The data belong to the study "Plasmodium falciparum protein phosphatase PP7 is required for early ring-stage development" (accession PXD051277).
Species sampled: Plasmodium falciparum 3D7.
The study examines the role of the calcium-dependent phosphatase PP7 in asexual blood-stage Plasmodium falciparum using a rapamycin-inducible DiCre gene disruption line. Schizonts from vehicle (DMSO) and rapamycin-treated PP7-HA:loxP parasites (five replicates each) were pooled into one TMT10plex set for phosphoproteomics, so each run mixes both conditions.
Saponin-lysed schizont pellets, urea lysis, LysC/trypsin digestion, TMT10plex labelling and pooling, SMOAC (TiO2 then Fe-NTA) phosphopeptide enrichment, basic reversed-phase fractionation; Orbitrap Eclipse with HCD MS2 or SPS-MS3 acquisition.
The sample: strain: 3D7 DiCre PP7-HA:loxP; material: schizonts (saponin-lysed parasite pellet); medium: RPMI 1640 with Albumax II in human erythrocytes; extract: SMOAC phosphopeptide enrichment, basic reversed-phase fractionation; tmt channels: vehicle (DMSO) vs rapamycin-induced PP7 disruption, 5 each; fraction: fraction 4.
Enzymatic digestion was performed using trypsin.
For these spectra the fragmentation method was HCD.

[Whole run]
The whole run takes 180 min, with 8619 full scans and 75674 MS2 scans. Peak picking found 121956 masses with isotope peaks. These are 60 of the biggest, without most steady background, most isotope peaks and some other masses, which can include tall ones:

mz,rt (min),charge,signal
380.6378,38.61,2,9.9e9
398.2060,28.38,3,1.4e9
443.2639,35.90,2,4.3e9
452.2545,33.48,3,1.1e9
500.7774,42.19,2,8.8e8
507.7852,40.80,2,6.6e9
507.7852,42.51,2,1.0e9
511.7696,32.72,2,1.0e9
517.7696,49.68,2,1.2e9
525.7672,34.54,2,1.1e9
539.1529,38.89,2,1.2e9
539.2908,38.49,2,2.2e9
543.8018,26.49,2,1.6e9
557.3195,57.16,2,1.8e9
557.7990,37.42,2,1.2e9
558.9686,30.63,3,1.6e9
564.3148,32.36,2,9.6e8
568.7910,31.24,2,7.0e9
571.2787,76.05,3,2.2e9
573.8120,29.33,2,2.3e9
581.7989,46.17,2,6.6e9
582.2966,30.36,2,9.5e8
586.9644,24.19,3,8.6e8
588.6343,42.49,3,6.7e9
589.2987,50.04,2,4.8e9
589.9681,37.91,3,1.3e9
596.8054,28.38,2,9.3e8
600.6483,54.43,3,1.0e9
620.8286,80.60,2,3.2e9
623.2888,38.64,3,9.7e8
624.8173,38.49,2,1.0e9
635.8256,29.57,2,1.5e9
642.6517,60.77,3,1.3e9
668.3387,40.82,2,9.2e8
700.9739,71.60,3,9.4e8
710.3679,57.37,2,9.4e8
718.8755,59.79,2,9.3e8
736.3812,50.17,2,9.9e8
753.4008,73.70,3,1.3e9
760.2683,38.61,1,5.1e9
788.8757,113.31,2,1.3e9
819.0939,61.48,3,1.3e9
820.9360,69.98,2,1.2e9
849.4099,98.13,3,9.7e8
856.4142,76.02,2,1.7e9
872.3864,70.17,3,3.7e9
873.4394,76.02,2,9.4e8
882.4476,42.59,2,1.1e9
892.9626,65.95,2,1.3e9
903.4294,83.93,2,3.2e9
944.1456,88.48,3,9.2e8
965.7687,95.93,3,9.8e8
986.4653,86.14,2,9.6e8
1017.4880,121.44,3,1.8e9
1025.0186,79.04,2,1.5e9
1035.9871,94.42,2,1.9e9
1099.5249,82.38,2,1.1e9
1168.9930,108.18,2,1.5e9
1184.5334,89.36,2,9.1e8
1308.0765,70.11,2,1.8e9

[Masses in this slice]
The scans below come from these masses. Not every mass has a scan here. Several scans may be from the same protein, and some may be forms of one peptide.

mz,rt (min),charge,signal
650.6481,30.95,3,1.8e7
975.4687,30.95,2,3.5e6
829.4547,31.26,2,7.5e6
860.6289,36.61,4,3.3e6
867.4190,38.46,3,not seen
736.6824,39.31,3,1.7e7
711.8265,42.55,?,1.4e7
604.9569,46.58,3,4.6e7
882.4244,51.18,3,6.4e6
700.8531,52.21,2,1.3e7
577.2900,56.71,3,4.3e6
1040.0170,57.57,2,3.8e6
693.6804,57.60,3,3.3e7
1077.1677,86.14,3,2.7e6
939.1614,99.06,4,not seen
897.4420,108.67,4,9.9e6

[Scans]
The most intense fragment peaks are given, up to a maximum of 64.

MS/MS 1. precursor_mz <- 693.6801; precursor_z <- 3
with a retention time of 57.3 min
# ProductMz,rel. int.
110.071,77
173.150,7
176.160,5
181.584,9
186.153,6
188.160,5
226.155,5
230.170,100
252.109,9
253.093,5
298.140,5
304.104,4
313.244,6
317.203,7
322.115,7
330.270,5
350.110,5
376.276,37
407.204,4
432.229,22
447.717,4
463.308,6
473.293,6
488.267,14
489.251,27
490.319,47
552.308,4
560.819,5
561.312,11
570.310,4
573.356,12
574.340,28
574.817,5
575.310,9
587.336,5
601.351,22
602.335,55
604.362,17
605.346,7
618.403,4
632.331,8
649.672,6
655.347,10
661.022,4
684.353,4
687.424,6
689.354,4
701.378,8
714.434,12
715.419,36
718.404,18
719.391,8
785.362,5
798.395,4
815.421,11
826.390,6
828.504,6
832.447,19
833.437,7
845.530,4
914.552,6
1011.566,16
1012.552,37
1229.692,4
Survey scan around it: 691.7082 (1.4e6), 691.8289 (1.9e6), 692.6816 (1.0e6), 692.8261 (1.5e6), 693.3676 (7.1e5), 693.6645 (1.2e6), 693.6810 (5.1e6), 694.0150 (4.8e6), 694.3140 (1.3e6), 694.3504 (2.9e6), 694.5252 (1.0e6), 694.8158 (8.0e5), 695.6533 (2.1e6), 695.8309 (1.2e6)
Proposed sequence: [TMT6plex]-SN[Deamidated]GILLS[Phospho]DHNNNNK[TMT6plex]
Reliability: fairly confident
Protein: N-alpha-acetyltransferase 15, NatA auxiliary subunit, putative (PF3D7_1244100, Q8I4Y9)
Fragment assignments: 110.071 -> imm H | 230.170 -> intact tag | 252.109 -> HN internal | 253.093 -> DH internal | 317.203 -> b1 | 376.276 -> y1 | 432.229 -> b2 | 473.293 -> y2-NH3 | 489.251 -> b3 | 490.319 -> y2 | 574.340 -> a4 | 575.310 -> b9-H3PO4^2+ | 587.336 -> y3-NH3 | 602.335 -> b4 | 604.362 -> y3 | 632.331 -> b10-H3PO4^2+ | 661.022 -> prec-H3PO4^3+ | 687.424 -> a5 | 689.354 -> b11-H3PO4^2+ | 701.378 -> y4-NH3 | 715.419 -> b5 | 718.404 -> y4 | 815.421 -> y5-NH3 | 828.504 -> b6 | 832.447 -> y5 | 1012.552 -> b8-H3PO4

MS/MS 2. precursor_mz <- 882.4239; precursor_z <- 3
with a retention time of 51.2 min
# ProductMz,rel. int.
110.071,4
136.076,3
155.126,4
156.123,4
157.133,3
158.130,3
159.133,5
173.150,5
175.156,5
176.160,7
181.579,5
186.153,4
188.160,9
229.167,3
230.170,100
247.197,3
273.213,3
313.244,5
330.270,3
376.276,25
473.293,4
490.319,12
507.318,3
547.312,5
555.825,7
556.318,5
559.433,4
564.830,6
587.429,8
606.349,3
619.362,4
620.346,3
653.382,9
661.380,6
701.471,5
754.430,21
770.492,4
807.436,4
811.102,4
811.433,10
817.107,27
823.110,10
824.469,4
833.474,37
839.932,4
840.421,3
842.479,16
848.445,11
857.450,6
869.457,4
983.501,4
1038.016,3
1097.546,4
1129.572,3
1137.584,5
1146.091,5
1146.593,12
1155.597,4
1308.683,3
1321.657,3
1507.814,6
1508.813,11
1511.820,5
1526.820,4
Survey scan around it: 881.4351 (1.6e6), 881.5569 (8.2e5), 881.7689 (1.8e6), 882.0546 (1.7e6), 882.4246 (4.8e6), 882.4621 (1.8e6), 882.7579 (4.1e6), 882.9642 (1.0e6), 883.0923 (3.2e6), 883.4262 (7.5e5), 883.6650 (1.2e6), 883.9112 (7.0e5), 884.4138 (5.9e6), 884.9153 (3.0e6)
Proposed sequence: [TMT6plex]-K[TMT6plex]NS[Phospho]S[Phospho]RDELNNDTYNK[TMT6plex]
Reliability: confident
Protein: U3 small nucleolar RNA-associated protein 12, putative (PF3D7_1448000, Q8IKZ5)
Fragment assignments: 136.076 -> imm Y | 230.170 -> intact tag | 376.276 -> y1 | 473.293 -> y2-NH3 | 490.319 -> y2 | 559.433 -> a1 | 587.429 -> b1 | 653.382 -> y3 | 701.471 -> b2 | 754.430 -> y4 | 770.492 -> b3-H3PO4 | 840.421 -> y12-H3PO4^2+ | 869.457 -> y5 | 983.501 -> y6 | 1097.546 -> y7 | 1321.657 -> y9-H2O

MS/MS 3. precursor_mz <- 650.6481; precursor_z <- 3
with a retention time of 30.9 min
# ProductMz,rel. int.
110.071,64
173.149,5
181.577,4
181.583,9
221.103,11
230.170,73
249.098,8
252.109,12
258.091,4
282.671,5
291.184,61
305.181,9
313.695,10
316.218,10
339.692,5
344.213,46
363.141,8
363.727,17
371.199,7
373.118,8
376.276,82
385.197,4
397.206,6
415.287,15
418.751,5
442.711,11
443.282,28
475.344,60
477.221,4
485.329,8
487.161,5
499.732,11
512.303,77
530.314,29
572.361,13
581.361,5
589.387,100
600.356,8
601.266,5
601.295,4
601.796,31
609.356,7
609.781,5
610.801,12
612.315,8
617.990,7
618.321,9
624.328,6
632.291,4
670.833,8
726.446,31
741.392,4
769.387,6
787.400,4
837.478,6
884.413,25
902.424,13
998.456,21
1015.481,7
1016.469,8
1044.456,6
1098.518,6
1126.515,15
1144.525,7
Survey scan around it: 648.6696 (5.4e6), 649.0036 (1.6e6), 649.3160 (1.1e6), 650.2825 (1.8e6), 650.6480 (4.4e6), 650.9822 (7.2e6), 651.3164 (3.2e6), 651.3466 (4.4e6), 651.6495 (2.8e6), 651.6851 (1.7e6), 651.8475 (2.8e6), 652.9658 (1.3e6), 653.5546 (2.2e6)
Proposed sequence: [TMT6plex]-NVS[Phospho]PC[Carbamidomethyl]DNQHNVK[TMT6plex]
Reliability: confident
Protein: N-alpha-acetyltransferase 15, NatA auxiliary subunit, putative (PF3D7_1244100, Q8I4Y9)
Fragment assignments: 110.071 -> imm H | 230.170 -> intact tag | 252.109 -> HN internal | 258.091 -> PC[Carbamidomethyl] internal | 316.218 -> a1 | 344.213 -> b1 | 363.727 -> y4^2+ | 373.118 -> PC[Carbamidomethyl]D internal | 376.276 -> y1 | 415.287 -> a2 | 443.282 -> b2 | 475.344 -> y2 | 487.161 -> PC[Carbamidomethyl]DN internal | 512.303 -> b3-H3PO4 | 572.361 -> y3-NH3 | 589.387 -> y3 | 609.356 -> b4-H3PO4 | 617.990 -> prec-H3PO4^3+ | 618.321 -> prec-H3PO4^3+ 13C | 632.291 -> b9-H3PO4^2+ | 670.833 -> y9^2+ | 726.446 -> y4 | 769.387 -> b5-H3PO4 | 837.478 -> y5-NH3 | 884.413 -> b6-H3PO4 | 998.456 -> b7-H3PO4 | 1126.515 -> b8-H3PO4

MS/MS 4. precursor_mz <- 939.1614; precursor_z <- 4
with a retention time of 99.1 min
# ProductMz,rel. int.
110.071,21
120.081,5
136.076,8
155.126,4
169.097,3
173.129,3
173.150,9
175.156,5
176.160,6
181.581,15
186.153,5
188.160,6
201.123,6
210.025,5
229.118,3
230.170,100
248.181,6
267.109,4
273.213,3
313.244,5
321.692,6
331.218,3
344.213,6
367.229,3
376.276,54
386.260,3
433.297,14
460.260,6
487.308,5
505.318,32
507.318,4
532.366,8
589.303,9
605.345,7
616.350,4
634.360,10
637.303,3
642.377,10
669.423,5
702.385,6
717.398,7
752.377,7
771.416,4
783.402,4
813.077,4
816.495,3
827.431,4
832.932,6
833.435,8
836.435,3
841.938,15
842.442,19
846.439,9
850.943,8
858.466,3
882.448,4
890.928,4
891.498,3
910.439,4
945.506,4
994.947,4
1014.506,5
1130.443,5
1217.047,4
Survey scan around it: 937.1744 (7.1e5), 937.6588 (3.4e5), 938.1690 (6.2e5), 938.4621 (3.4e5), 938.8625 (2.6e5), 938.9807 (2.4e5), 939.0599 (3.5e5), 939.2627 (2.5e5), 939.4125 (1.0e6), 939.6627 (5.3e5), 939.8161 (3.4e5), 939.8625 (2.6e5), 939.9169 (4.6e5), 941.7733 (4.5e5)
Proposed sequence: unidentified

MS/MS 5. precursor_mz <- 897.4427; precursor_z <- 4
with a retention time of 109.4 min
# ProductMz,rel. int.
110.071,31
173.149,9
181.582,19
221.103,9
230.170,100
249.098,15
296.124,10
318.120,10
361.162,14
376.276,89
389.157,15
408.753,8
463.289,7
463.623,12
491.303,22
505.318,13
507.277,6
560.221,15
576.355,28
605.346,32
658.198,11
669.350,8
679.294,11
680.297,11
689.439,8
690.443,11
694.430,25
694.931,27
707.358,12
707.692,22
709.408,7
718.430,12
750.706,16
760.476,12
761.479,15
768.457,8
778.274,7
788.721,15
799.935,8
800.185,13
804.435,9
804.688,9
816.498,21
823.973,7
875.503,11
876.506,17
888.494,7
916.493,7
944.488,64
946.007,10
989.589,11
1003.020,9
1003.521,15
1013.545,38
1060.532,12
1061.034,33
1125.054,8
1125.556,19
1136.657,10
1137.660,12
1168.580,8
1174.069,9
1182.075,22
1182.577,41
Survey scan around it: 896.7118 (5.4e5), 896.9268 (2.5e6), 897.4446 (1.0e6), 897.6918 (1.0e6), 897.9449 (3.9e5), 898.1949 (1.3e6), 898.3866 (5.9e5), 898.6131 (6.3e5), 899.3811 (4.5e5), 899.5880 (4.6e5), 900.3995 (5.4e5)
Proposed sequence: [TMT6plex]-K[TMT6plex]NDK[TMT6plex]VDEEEDDDENIPS[Phospho]ELNDK[TMT6plex]
Reliability: confident
Protein: N-alpha-acetyltransferase 15, NatA auxiliary subunit, putative (PF3D7_1244100, Q8I4Y9)
Fragment assignments: 230.170 -> intact tag | 376.276 -> y1 | 408.753 -> b3^2+ | 463.289 -> b6^3+ | 463.623 -> b6^3+ 13C | 491.303 -> y2 | 507.277 -> y7-H3PO4^2+ | 605.346 -> y3 | 694.430 -> b6^2+ | 694.931 -> b6^2+ 13C | 707.358 -> b12^3+ | 707.692 -> b12^3+ 13C | 718.430 -> y4 | 816.498 -> b3 | 916.493 -> y6-H3PO4 | 1003.020 -> b11^2+ | 1003.521 -> b11^2+ 13C | 1013.545 -> y7-H3PO4 | 1060.532 -> b12^2+ | 1125.054 -> b13^2+ | 1125.556 -> b13^2+ 13C | 1182.075 -> b14^2+ | 1182.577 -> b14^2+ 13C

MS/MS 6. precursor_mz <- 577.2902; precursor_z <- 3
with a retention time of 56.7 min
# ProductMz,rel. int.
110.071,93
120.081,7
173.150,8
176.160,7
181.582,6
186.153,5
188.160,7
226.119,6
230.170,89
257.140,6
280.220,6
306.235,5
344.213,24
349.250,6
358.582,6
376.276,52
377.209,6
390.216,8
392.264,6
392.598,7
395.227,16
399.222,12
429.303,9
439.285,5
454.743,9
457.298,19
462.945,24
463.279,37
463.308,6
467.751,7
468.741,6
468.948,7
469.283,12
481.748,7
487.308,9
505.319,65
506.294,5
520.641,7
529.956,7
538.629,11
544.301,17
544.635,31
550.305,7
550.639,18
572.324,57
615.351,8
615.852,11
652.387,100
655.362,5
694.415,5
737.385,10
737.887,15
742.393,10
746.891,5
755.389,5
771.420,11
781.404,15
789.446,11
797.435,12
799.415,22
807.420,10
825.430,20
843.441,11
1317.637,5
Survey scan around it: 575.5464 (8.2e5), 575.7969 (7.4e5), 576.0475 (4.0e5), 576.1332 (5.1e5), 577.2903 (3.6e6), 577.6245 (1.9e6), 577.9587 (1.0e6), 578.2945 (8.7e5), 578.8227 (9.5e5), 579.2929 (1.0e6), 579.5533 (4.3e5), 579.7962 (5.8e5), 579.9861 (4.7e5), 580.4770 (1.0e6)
Proposed sequence: [TMT6plex]-NLDT[Phospho]STHFEK[TMT6plex]
Reliability: tentative
Could also be: [TMT6plex]-NLDTS[Phospho]THFEK[TMT6plex] (tentative); [TMT6plex]-NLDTST[Phospho]HFEK[TMT6plex] (doubtful)
The peaks do not settle the modification site.
Protein: N-alpha-acetyltransferase 15, NatA auxiliary subunit, putative (PF3D7_1244100, Q8I4Y9)
Fragment assignments (first sequence): 110.071 -> imm H | 120.081 -> imm F | 230.170 -> intact tag | 344.213 -> b1 | 376.276 -> y1 | 395.227 -> y4^2+ | 429.303 -> a2 | 439.285 -> b2-H2O | 457.298 -> b2 | 487.308 -> y2-H2O | 505.319 -> y2 | 544.635 -> prec-H3PO4^3+ | 572.324 -> b3 | 652.387 -> y3 | 655.362 -> b4-H3PO4 | 742.393 -> b5-H3PO4 | 789.446 -> y4 | 843.441 -> b6-H3PO4

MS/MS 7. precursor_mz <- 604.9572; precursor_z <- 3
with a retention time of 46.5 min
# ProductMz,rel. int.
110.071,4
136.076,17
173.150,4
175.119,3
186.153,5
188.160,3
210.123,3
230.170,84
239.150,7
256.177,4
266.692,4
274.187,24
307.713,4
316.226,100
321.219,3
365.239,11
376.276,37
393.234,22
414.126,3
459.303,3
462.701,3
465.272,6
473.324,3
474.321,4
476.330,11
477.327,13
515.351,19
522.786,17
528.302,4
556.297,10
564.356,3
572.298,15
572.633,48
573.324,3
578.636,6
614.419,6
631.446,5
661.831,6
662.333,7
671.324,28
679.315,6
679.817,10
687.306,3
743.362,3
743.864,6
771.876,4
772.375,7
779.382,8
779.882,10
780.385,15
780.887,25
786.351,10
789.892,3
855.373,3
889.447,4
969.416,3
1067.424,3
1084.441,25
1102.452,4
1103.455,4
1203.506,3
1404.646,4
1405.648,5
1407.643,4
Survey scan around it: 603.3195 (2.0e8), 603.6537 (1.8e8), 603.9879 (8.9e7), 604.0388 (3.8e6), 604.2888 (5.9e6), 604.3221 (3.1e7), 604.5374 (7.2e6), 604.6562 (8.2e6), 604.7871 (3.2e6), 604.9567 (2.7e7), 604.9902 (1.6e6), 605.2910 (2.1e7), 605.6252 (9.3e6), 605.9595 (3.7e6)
Proposed sequence: [TMT6plex]-YYDDS[Phospho]NDVRK[TMT6plex]
Reliability: confident
Protein: U3 small nucleolar RNA-associated protein 12, putative (PF3D7_1448000, Q8IKZ5)
Fragment assignments: 136.076 -> imm Y | 230.170 -> intact tag | 256.177 -> VR internal | 266.692 -> y2^2+ | 307.713 -> y3-NH3^2+ | 316.226 -> y3^2+ | 365.239 -> a1 | 376.276 -> y1 | 393.234 -> b1 | 465.272 -> y6-H3PO4^2+ | 515.351 -> y2-NH3 | 522.786 -> y7-H3PO4^2+ | 528.302 -> a2 | 556.297 -> b2 | 572.298 -> prec-H3PO4^3+ | 614.419 -> y3-NH3 | 631.446 -> y3 | 661.831 -> y9-H3PO4^2+ | 662.333 -> y9-H3PO4^2+ 13C | 671.324 -> b3 | 786.351 -> b4 | 855.373 -> b5-H3PO4 | 969.416 -> b6-H3PO4 | 1084.441 -> b7-H3PO4

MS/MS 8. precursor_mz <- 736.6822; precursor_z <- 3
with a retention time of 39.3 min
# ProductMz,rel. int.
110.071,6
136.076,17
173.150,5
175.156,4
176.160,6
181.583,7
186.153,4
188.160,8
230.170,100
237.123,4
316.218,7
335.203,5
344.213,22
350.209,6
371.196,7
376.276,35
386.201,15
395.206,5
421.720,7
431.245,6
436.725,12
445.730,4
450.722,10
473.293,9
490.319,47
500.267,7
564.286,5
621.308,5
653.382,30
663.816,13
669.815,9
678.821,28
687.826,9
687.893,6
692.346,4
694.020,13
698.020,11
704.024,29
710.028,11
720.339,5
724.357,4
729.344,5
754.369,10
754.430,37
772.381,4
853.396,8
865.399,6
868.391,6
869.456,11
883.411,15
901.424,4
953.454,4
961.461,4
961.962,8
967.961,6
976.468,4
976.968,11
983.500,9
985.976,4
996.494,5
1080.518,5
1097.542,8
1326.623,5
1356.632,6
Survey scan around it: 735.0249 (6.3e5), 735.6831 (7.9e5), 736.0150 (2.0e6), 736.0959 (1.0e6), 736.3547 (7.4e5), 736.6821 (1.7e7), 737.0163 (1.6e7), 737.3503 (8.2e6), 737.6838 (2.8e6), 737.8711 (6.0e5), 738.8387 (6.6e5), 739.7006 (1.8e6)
Compared with scan 2, the neutral mass is about 437.23 Da lighter. Shared peaks include scan 2's y1, y2, y3, y4, y5, y6 and y7.
Proposed sequence: [TMT6plex]-NSS[Phospho]RDELNNDTYNK[TMT6plex]
Reliability: fairly confident
Protein: U3 small nucleolar RNA-associated protein 12, putative (PF3D7_1448000, Q8IKZ5)
Fragment assignments: 136.076 -> imm Y | 230.170 -> intact tag | 316.218 -> a1 | 344.213 -> b1 | 376.276 -> y1 | 386.201 -> b5-H3PO4^2+ | 431.245 -> b2 | 450.722 -> b6-H3PO4^2+ | 473.293 -> y2-NH3 | 490.319 -> y2 | 500.267 -> b3-H3PO4 | 564.286 -> b8-H3PO4^2+ | 621.308 -> b9-H3PO4^2+ | 653.382 -> y3 | 678.821 -> b10-H3PO4^2+ | 704.024 -> prec-H3PO4^3+ | 729.344 -> b11-H3PO4^2+ | 754.430 -> y4 | 869.456 -> y5 | 983.500 -> y6 | 1080.518 -> y7-NH3 | 1097.542 -> y7 | 1356.632 -> b10-H3PO4

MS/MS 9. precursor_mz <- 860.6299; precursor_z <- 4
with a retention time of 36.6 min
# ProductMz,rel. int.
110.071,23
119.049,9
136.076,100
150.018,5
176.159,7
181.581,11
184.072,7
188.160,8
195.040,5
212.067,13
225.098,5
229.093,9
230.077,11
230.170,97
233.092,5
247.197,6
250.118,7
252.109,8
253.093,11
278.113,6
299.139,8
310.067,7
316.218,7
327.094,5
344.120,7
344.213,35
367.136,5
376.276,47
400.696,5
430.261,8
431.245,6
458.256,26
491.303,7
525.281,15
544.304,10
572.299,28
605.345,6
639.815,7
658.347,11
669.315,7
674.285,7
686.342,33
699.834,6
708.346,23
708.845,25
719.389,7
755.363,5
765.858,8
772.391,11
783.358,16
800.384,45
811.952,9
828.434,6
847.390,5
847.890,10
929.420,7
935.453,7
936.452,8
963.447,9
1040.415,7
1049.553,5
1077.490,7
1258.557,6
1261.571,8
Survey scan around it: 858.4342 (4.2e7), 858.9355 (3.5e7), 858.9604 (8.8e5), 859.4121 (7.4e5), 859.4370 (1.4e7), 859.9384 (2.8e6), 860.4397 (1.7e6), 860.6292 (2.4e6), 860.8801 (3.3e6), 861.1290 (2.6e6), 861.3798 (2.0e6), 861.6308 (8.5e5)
Proposed sequence: [TMT6plex]-NNNNNYNNDNYYYDHNDSSRNNDK[TMT6plex]
Reliability: confident
Protein: U3 small nucleolar RNA-associated protein 12, putative (PF3D7_1448000, Q8IKZ5)
Fragment assignments: 110.071 -> imm H | 136.076 -> imm Y | 225.098 -> DH-CO internal | 229.093 -> NN internal | 230.077 -> ND internal | 230.170 -> intact tag | 250.118 -> NY-CO internal | 252.109 -> HN internal | 253.093 -> DH internal | 278.113 -> NY internal | 316.218 -> a1 | 344.120 -> NND internal | 344.213 -> b1 | 367.136 -> DHN internal | 376.276 -> y1 | 430.261 -> a2 | 458.256 -> b2 | 491.303 -> y2 | 525.281 -> y7^2+ | 544.304 -> a3 | 572.299 -> b3 | 605.345 -> y3 | 639.815 -> y9^2+ | 658.347 -> a4 | 669.315 -> b4-NH3 | 686.342 -> b4 | 699.834 -> y10-NH3^2+ | 708.346 -> y10^2+ | 708.845 -> y10^2+ 13C | 719.389 -> y4 | 765.858 -> y11^2+ | 772.391 -> a5 | 783.358 -> b5-NH3 | 800.384 -> b5 | 847.390 -> y12^2+ | 847.890 -> y12^2+ 13C | 935.453 -> a6 | 936.452 -> a6 13C | 963.447 -> b6 | 1049.553 -> y7 | 1077.490 -> b7

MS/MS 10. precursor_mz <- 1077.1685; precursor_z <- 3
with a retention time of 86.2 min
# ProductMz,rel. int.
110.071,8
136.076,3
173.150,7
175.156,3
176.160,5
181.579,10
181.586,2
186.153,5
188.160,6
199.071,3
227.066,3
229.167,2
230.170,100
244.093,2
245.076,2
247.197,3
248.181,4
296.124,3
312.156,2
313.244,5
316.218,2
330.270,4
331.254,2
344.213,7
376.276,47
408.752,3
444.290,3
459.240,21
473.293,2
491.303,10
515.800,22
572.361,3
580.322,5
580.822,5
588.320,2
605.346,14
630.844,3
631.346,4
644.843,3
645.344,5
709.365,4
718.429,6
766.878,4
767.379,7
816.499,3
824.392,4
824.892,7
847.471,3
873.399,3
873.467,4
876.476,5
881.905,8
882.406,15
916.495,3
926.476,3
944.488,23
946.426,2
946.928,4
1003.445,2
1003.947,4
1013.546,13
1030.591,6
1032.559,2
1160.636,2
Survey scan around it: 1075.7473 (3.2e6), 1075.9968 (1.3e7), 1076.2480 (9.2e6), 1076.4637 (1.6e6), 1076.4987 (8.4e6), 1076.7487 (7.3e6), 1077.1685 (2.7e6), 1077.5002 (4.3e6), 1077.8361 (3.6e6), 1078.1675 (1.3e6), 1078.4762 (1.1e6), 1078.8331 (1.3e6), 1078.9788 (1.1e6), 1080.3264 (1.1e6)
Against scan 5, this peptide measures about 357.26 Da lighter. Recurring here: scan 5's y1, y2, y3 and y4. Shifted by that mass, divided by the ion's charge: scan 5's b3 to 459.240 (b2 here), b6^2+ to 515.800 (b5^2+ here), b11^2+ to 824.392 (b10^2+ here), b12^2+ to 881.905 (b11^2+ here), b13^2+ to 946.426 (b12^2+ here).
Proposed sequence: [TMT6plex]-NDK[TMT6plex]VDEEEDDDENIPS[Phospho]ELNDK[TMT6plex]
Reliability: confident
Protein: N-alpha-acetyltransferase 15, NatA auxiliary subunit, putative (PF3D7_1244100, Q8I4Y9)
Fragment assignments: 227.066 -> DE-H2O internal | 230.170 -> intact tag | 244.093 -> EN internal | 245.076 -> DE internal | 316.218 -> a1 | 344.213 -> b1 | 376.276 -> y1 | 408.752 -> b3^2+ | 459.240 -> b2 | 473.293 -> y2-H2O | 491.303 -> y2 | 515.800 -> b5^2+ | 572.361 -> DK[TMT6plex]V internal | 580.322 -> b6^2+ | 580.822 -> b6^2+ 13C | 588.320 -> y3-NH3 | 605.346 -> y3 | 644.843 -> b7^2+ | 709.365 -> b8^2+ | 718.429 -> y4 | 766.878 -> b9^2+ | 767.379 -> b9^2+ 13C | 816.499 -> b3 | 824.392 -> b10^2+ | 824.892 -> b10^2+ 13C | 847.471 -> y5 | 873.399 -> b11-NH3^2+ | 881.905 -> b11^2+ | 882.406 -> b11^2+ 13C | 916.495 -> y6-H3PO4 | 946.426 -> b12^2+ | 946.928 -> b12^2+ 13C | 1003.445 -> b13^2+ | 1003.947 -> b13^2+ 13C | 1013.546 -> y7-H3PO4 | 1030.591 -> b5

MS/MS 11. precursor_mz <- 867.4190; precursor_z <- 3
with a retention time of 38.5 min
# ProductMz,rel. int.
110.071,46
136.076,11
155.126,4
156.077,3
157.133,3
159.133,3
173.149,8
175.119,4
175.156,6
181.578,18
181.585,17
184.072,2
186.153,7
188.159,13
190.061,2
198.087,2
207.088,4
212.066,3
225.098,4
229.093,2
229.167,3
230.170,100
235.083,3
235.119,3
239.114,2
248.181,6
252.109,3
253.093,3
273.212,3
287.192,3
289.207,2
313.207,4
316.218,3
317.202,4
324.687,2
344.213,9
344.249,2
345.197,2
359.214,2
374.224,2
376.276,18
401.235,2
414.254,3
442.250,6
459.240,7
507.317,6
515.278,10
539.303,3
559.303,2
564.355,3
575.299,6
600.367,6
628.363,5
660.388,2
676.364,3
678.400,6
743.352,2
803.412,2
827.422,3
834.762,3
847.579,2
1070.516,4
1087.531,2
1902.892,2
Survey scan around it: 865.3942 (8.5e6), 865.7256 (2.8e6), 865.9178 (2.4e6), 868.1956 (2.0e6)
Proposed sequence: [TMT6plex]-SGSNIDS[Phospho]GEDDETHNK[TMT6plex]K[TMT6plex]
Reliability: tentative
Could also be: [TMT6plex]-SGSNIDSGEDDET[Phospho]HNK[TMT6plex]K[TMT6plex] (doubtful)
The peaks do not settle the modification site.
Protein: U3 small nucleolar RNA-associated protein 12, putative (PF3D7_1448000, Q8IKZ5), if the peptide is right
Fragment assignments (first sequence): 110.071 -> imm H | 230.170 -> intact tag | 289.207 -> a1 | 317.202 -> b1 | 374.224 -> b2 | 376.276 -> y1 | 575.299 -> b4 | 803.412 -> b6 | 834.762 -> prec-H3PO4^3+ | 847.579 -> y3

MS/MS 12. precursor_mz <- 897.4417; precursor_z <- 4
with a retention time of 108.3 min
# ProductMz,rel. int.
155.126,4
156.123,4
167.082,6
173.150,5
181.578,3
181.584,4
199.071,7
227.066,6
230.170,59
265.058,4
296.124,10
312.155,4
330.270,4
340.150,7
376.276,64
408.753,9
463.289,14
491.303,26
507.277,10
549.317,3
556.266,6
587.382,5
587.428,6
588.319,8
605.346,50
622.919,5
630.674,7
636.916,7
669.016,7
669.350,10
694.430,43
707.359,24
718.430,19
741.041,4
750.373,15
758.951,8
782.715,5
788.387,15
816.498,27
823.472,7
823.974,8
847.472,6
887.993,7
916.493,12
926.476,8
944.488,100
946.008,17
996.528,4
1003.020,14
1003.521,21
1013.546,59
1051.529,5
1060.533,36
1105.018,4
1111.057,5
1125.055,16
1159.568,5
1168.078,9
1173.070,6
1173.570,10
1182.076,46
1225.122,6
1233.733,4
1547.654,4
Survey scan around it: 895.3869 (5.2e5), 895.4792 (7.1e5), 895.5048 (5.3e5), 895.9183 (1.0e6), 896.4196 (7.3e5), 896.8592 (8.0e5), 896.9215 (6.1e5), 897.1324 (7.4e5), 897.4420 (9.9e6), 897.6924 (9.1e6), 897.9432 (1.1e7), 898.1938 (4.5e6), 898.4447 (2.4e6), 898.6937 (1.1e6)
Same precursor as scan 5. The peaks in common include that scan's b12^2+, b12^3+, b13^2+, b14^2+, y1, y2, y3 and y4.
Proposed sequence: [TMT6plex]-K[TMT6plex]NDK[TMT6plex]VDEEEDDDENIPS[Phospho]ELNDK[TMT6plex]
Reliability: confident
Protein: N-alpha-acetyltransferase 15, NatA auxiliary subunit, putative (PF3D7_1244100, Q8I4Y9)
Fragment assignments: 230.170 -> intact tag | 265.058 -> PS[Phospho] internal | 376.276 -> y1 | 408.753 -> b3^2+ | 463.289 -> b6^3+ | 491.303 -> y2 | 507.277 -> y7-H3PO4^2+ | 549.317 -> b8^3+ | 556.266 -> y7^2+ | 587.382 -> b4^2+ | 587.428 -> b1 | 588.319 -> y3-NH3 | 605.346 -> y3 | 630.674 -> b10^3+ | 636.916 -> b5^2+ | 669.016 -> b11^3+ | 669.350 -> b11^3+ 13C | 694.430 -> b6^2+ | 707.359 -> b12^3+ | 718.430 -> y4 | 750.373 -> b13^3+ | 758.951 -> b7^2+ | 788.387 -> b14^3+ | 816.498 -> b3 | 823.472 -> b8^2+ | 823.974 -> b8^2+ 13C | 847.472 -> y5 | 887.993 -> b9^2+ | 916.493 -> y6-H3PO4 | 1003.020 -> b11^2+ | 1003.521 -> b11^2+ 13C | 1013.546 -> y7-H3PO4 | 1051.529 -> b12-H2O^2+ | 1060.533 -> b12^2+ | 1125.055 -> b13^2+ | 1173.070 -> b14-H2O^2+ | 1173.570 -> b14-NH3^2+ | 1182.076 -> b14^2+

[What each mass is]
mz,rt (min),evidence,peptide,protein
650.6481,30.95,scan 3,[TMT6plex]-NVS[Phospho]PC[Carbamidomethyl]DNQHNVK[TMT6plex],"N-alpha-acetyltransferase 15, NatA auxiliary subunit, putative (Q8I4Y9)"
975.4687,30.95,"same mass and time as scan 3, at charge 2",[TMT6plex]-NVS[Phospho]PC[Carbamidomethyl]DNQHNVK[TMT6plex],"N-alpha-acetyltransferase 15, NatA auxiliary subunit, putative (Q8I4Y9)"
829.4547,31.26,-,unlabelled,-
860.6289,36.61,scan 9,[TMT6plex]-NNNNNYNNDNYYYDHNDSSRNNDK[TMT6plex],"U3 small nucleolar RNA-associated protein 12, putative (Q8IKZ5)"
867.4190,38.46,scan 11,[TMT6plex]-SGSNIDS[Phospho]GEDDETHNK[TMT6plex]K[TMT6plex] (uncertain),"U3 small nucleolar RNA-associated protein 12, putative (Q8IKZ5), if the peptide is right"
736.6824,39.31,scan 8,[TMT6plex]-NSS[Phospho]RDELNNDTYNK[TMT6plex],"U3 small nucleolar RNA-associated protein 12, putative (Q8IKZ5)"
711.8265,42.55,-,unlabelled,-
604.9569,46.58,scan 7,[TMT6plex]-YYDDS[Phospho]NDVRK[TMT6plex],"U3 small nucleolar RNA-associated protein 12, putative (Q8IKZ5)"
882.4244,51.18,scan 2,[TMT6plex]-K[TMT6plex]NS[Phospho]S[Phospho]RDELNNDTYNK[TMT6plex],"U3 small nucleolar RNA-associated protein 12, putative (Q8IKZ5)"
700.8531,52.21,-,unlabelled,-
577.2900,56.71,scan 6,[TMT6plex]-NLDT[Phospho]STHFEK[TMT6plex] (site uncertain),"N-alpha-acetyltransferase 15, NatA auxiliary subunit, putative (Q8I4Y9)"
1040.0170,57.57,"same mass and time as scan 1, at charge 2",[TMT6plex]-SN[Deamidated]GILLS[Phospho]DHNNNNK[TMT6plex],"N-alpha-acetyltransferase 15, NatA auxiliary subunit, putative (Q8I4Y9)"
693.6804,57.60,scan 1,[TMT6plex]-SN[Deamidated]GILLS[Phospho]DHNNNNK[TMT6plex],"N-alpha-acetyltransferase 15, NatA auxiliary subunit, putative (Q8I4Y9)"
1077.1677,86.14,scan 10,[TMT6plex]-NDK[TMT6plex]VDEEEDDDENIPS[Phospho]ELNDK[TMT6plex],"N-alpha-acetyltransferase 15, NatA auxiliary subunit, putative (Q8I4Y9)"
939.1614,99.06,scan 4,unlabelled,-
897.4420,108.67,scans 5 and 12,[TMT6plex]-K[TMT6plex]NDK[TMT6plex]VDEEEDDDENIPS[Phospho]ELNDK[TMT6plex],"N-alpha-acetyltransferase 15, NatA auxiliary subunit, putative (Q8I4Y9)"

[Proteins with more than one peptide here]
- Scans 1, 3, 5, 6, 10 and 12: 5 peptides of N-alpha-acetyltransferase 15, NatA auxiliary subunit, putative (PF3D7_1244100, Q8I4Y9). These scans cover residues 624-633, 652-665, 672-693 and 910-921 of its 1296 residues.
- Scans 2, 7, 8 and 9: 4 peptides of U3 small nucleolar RNA-associated protein 12, putative (PF3D7_1448000, Q8IKZ5). These scans cover residues 718-741 and 808-832 of its 1275 residues. Scan 11 may belong here too.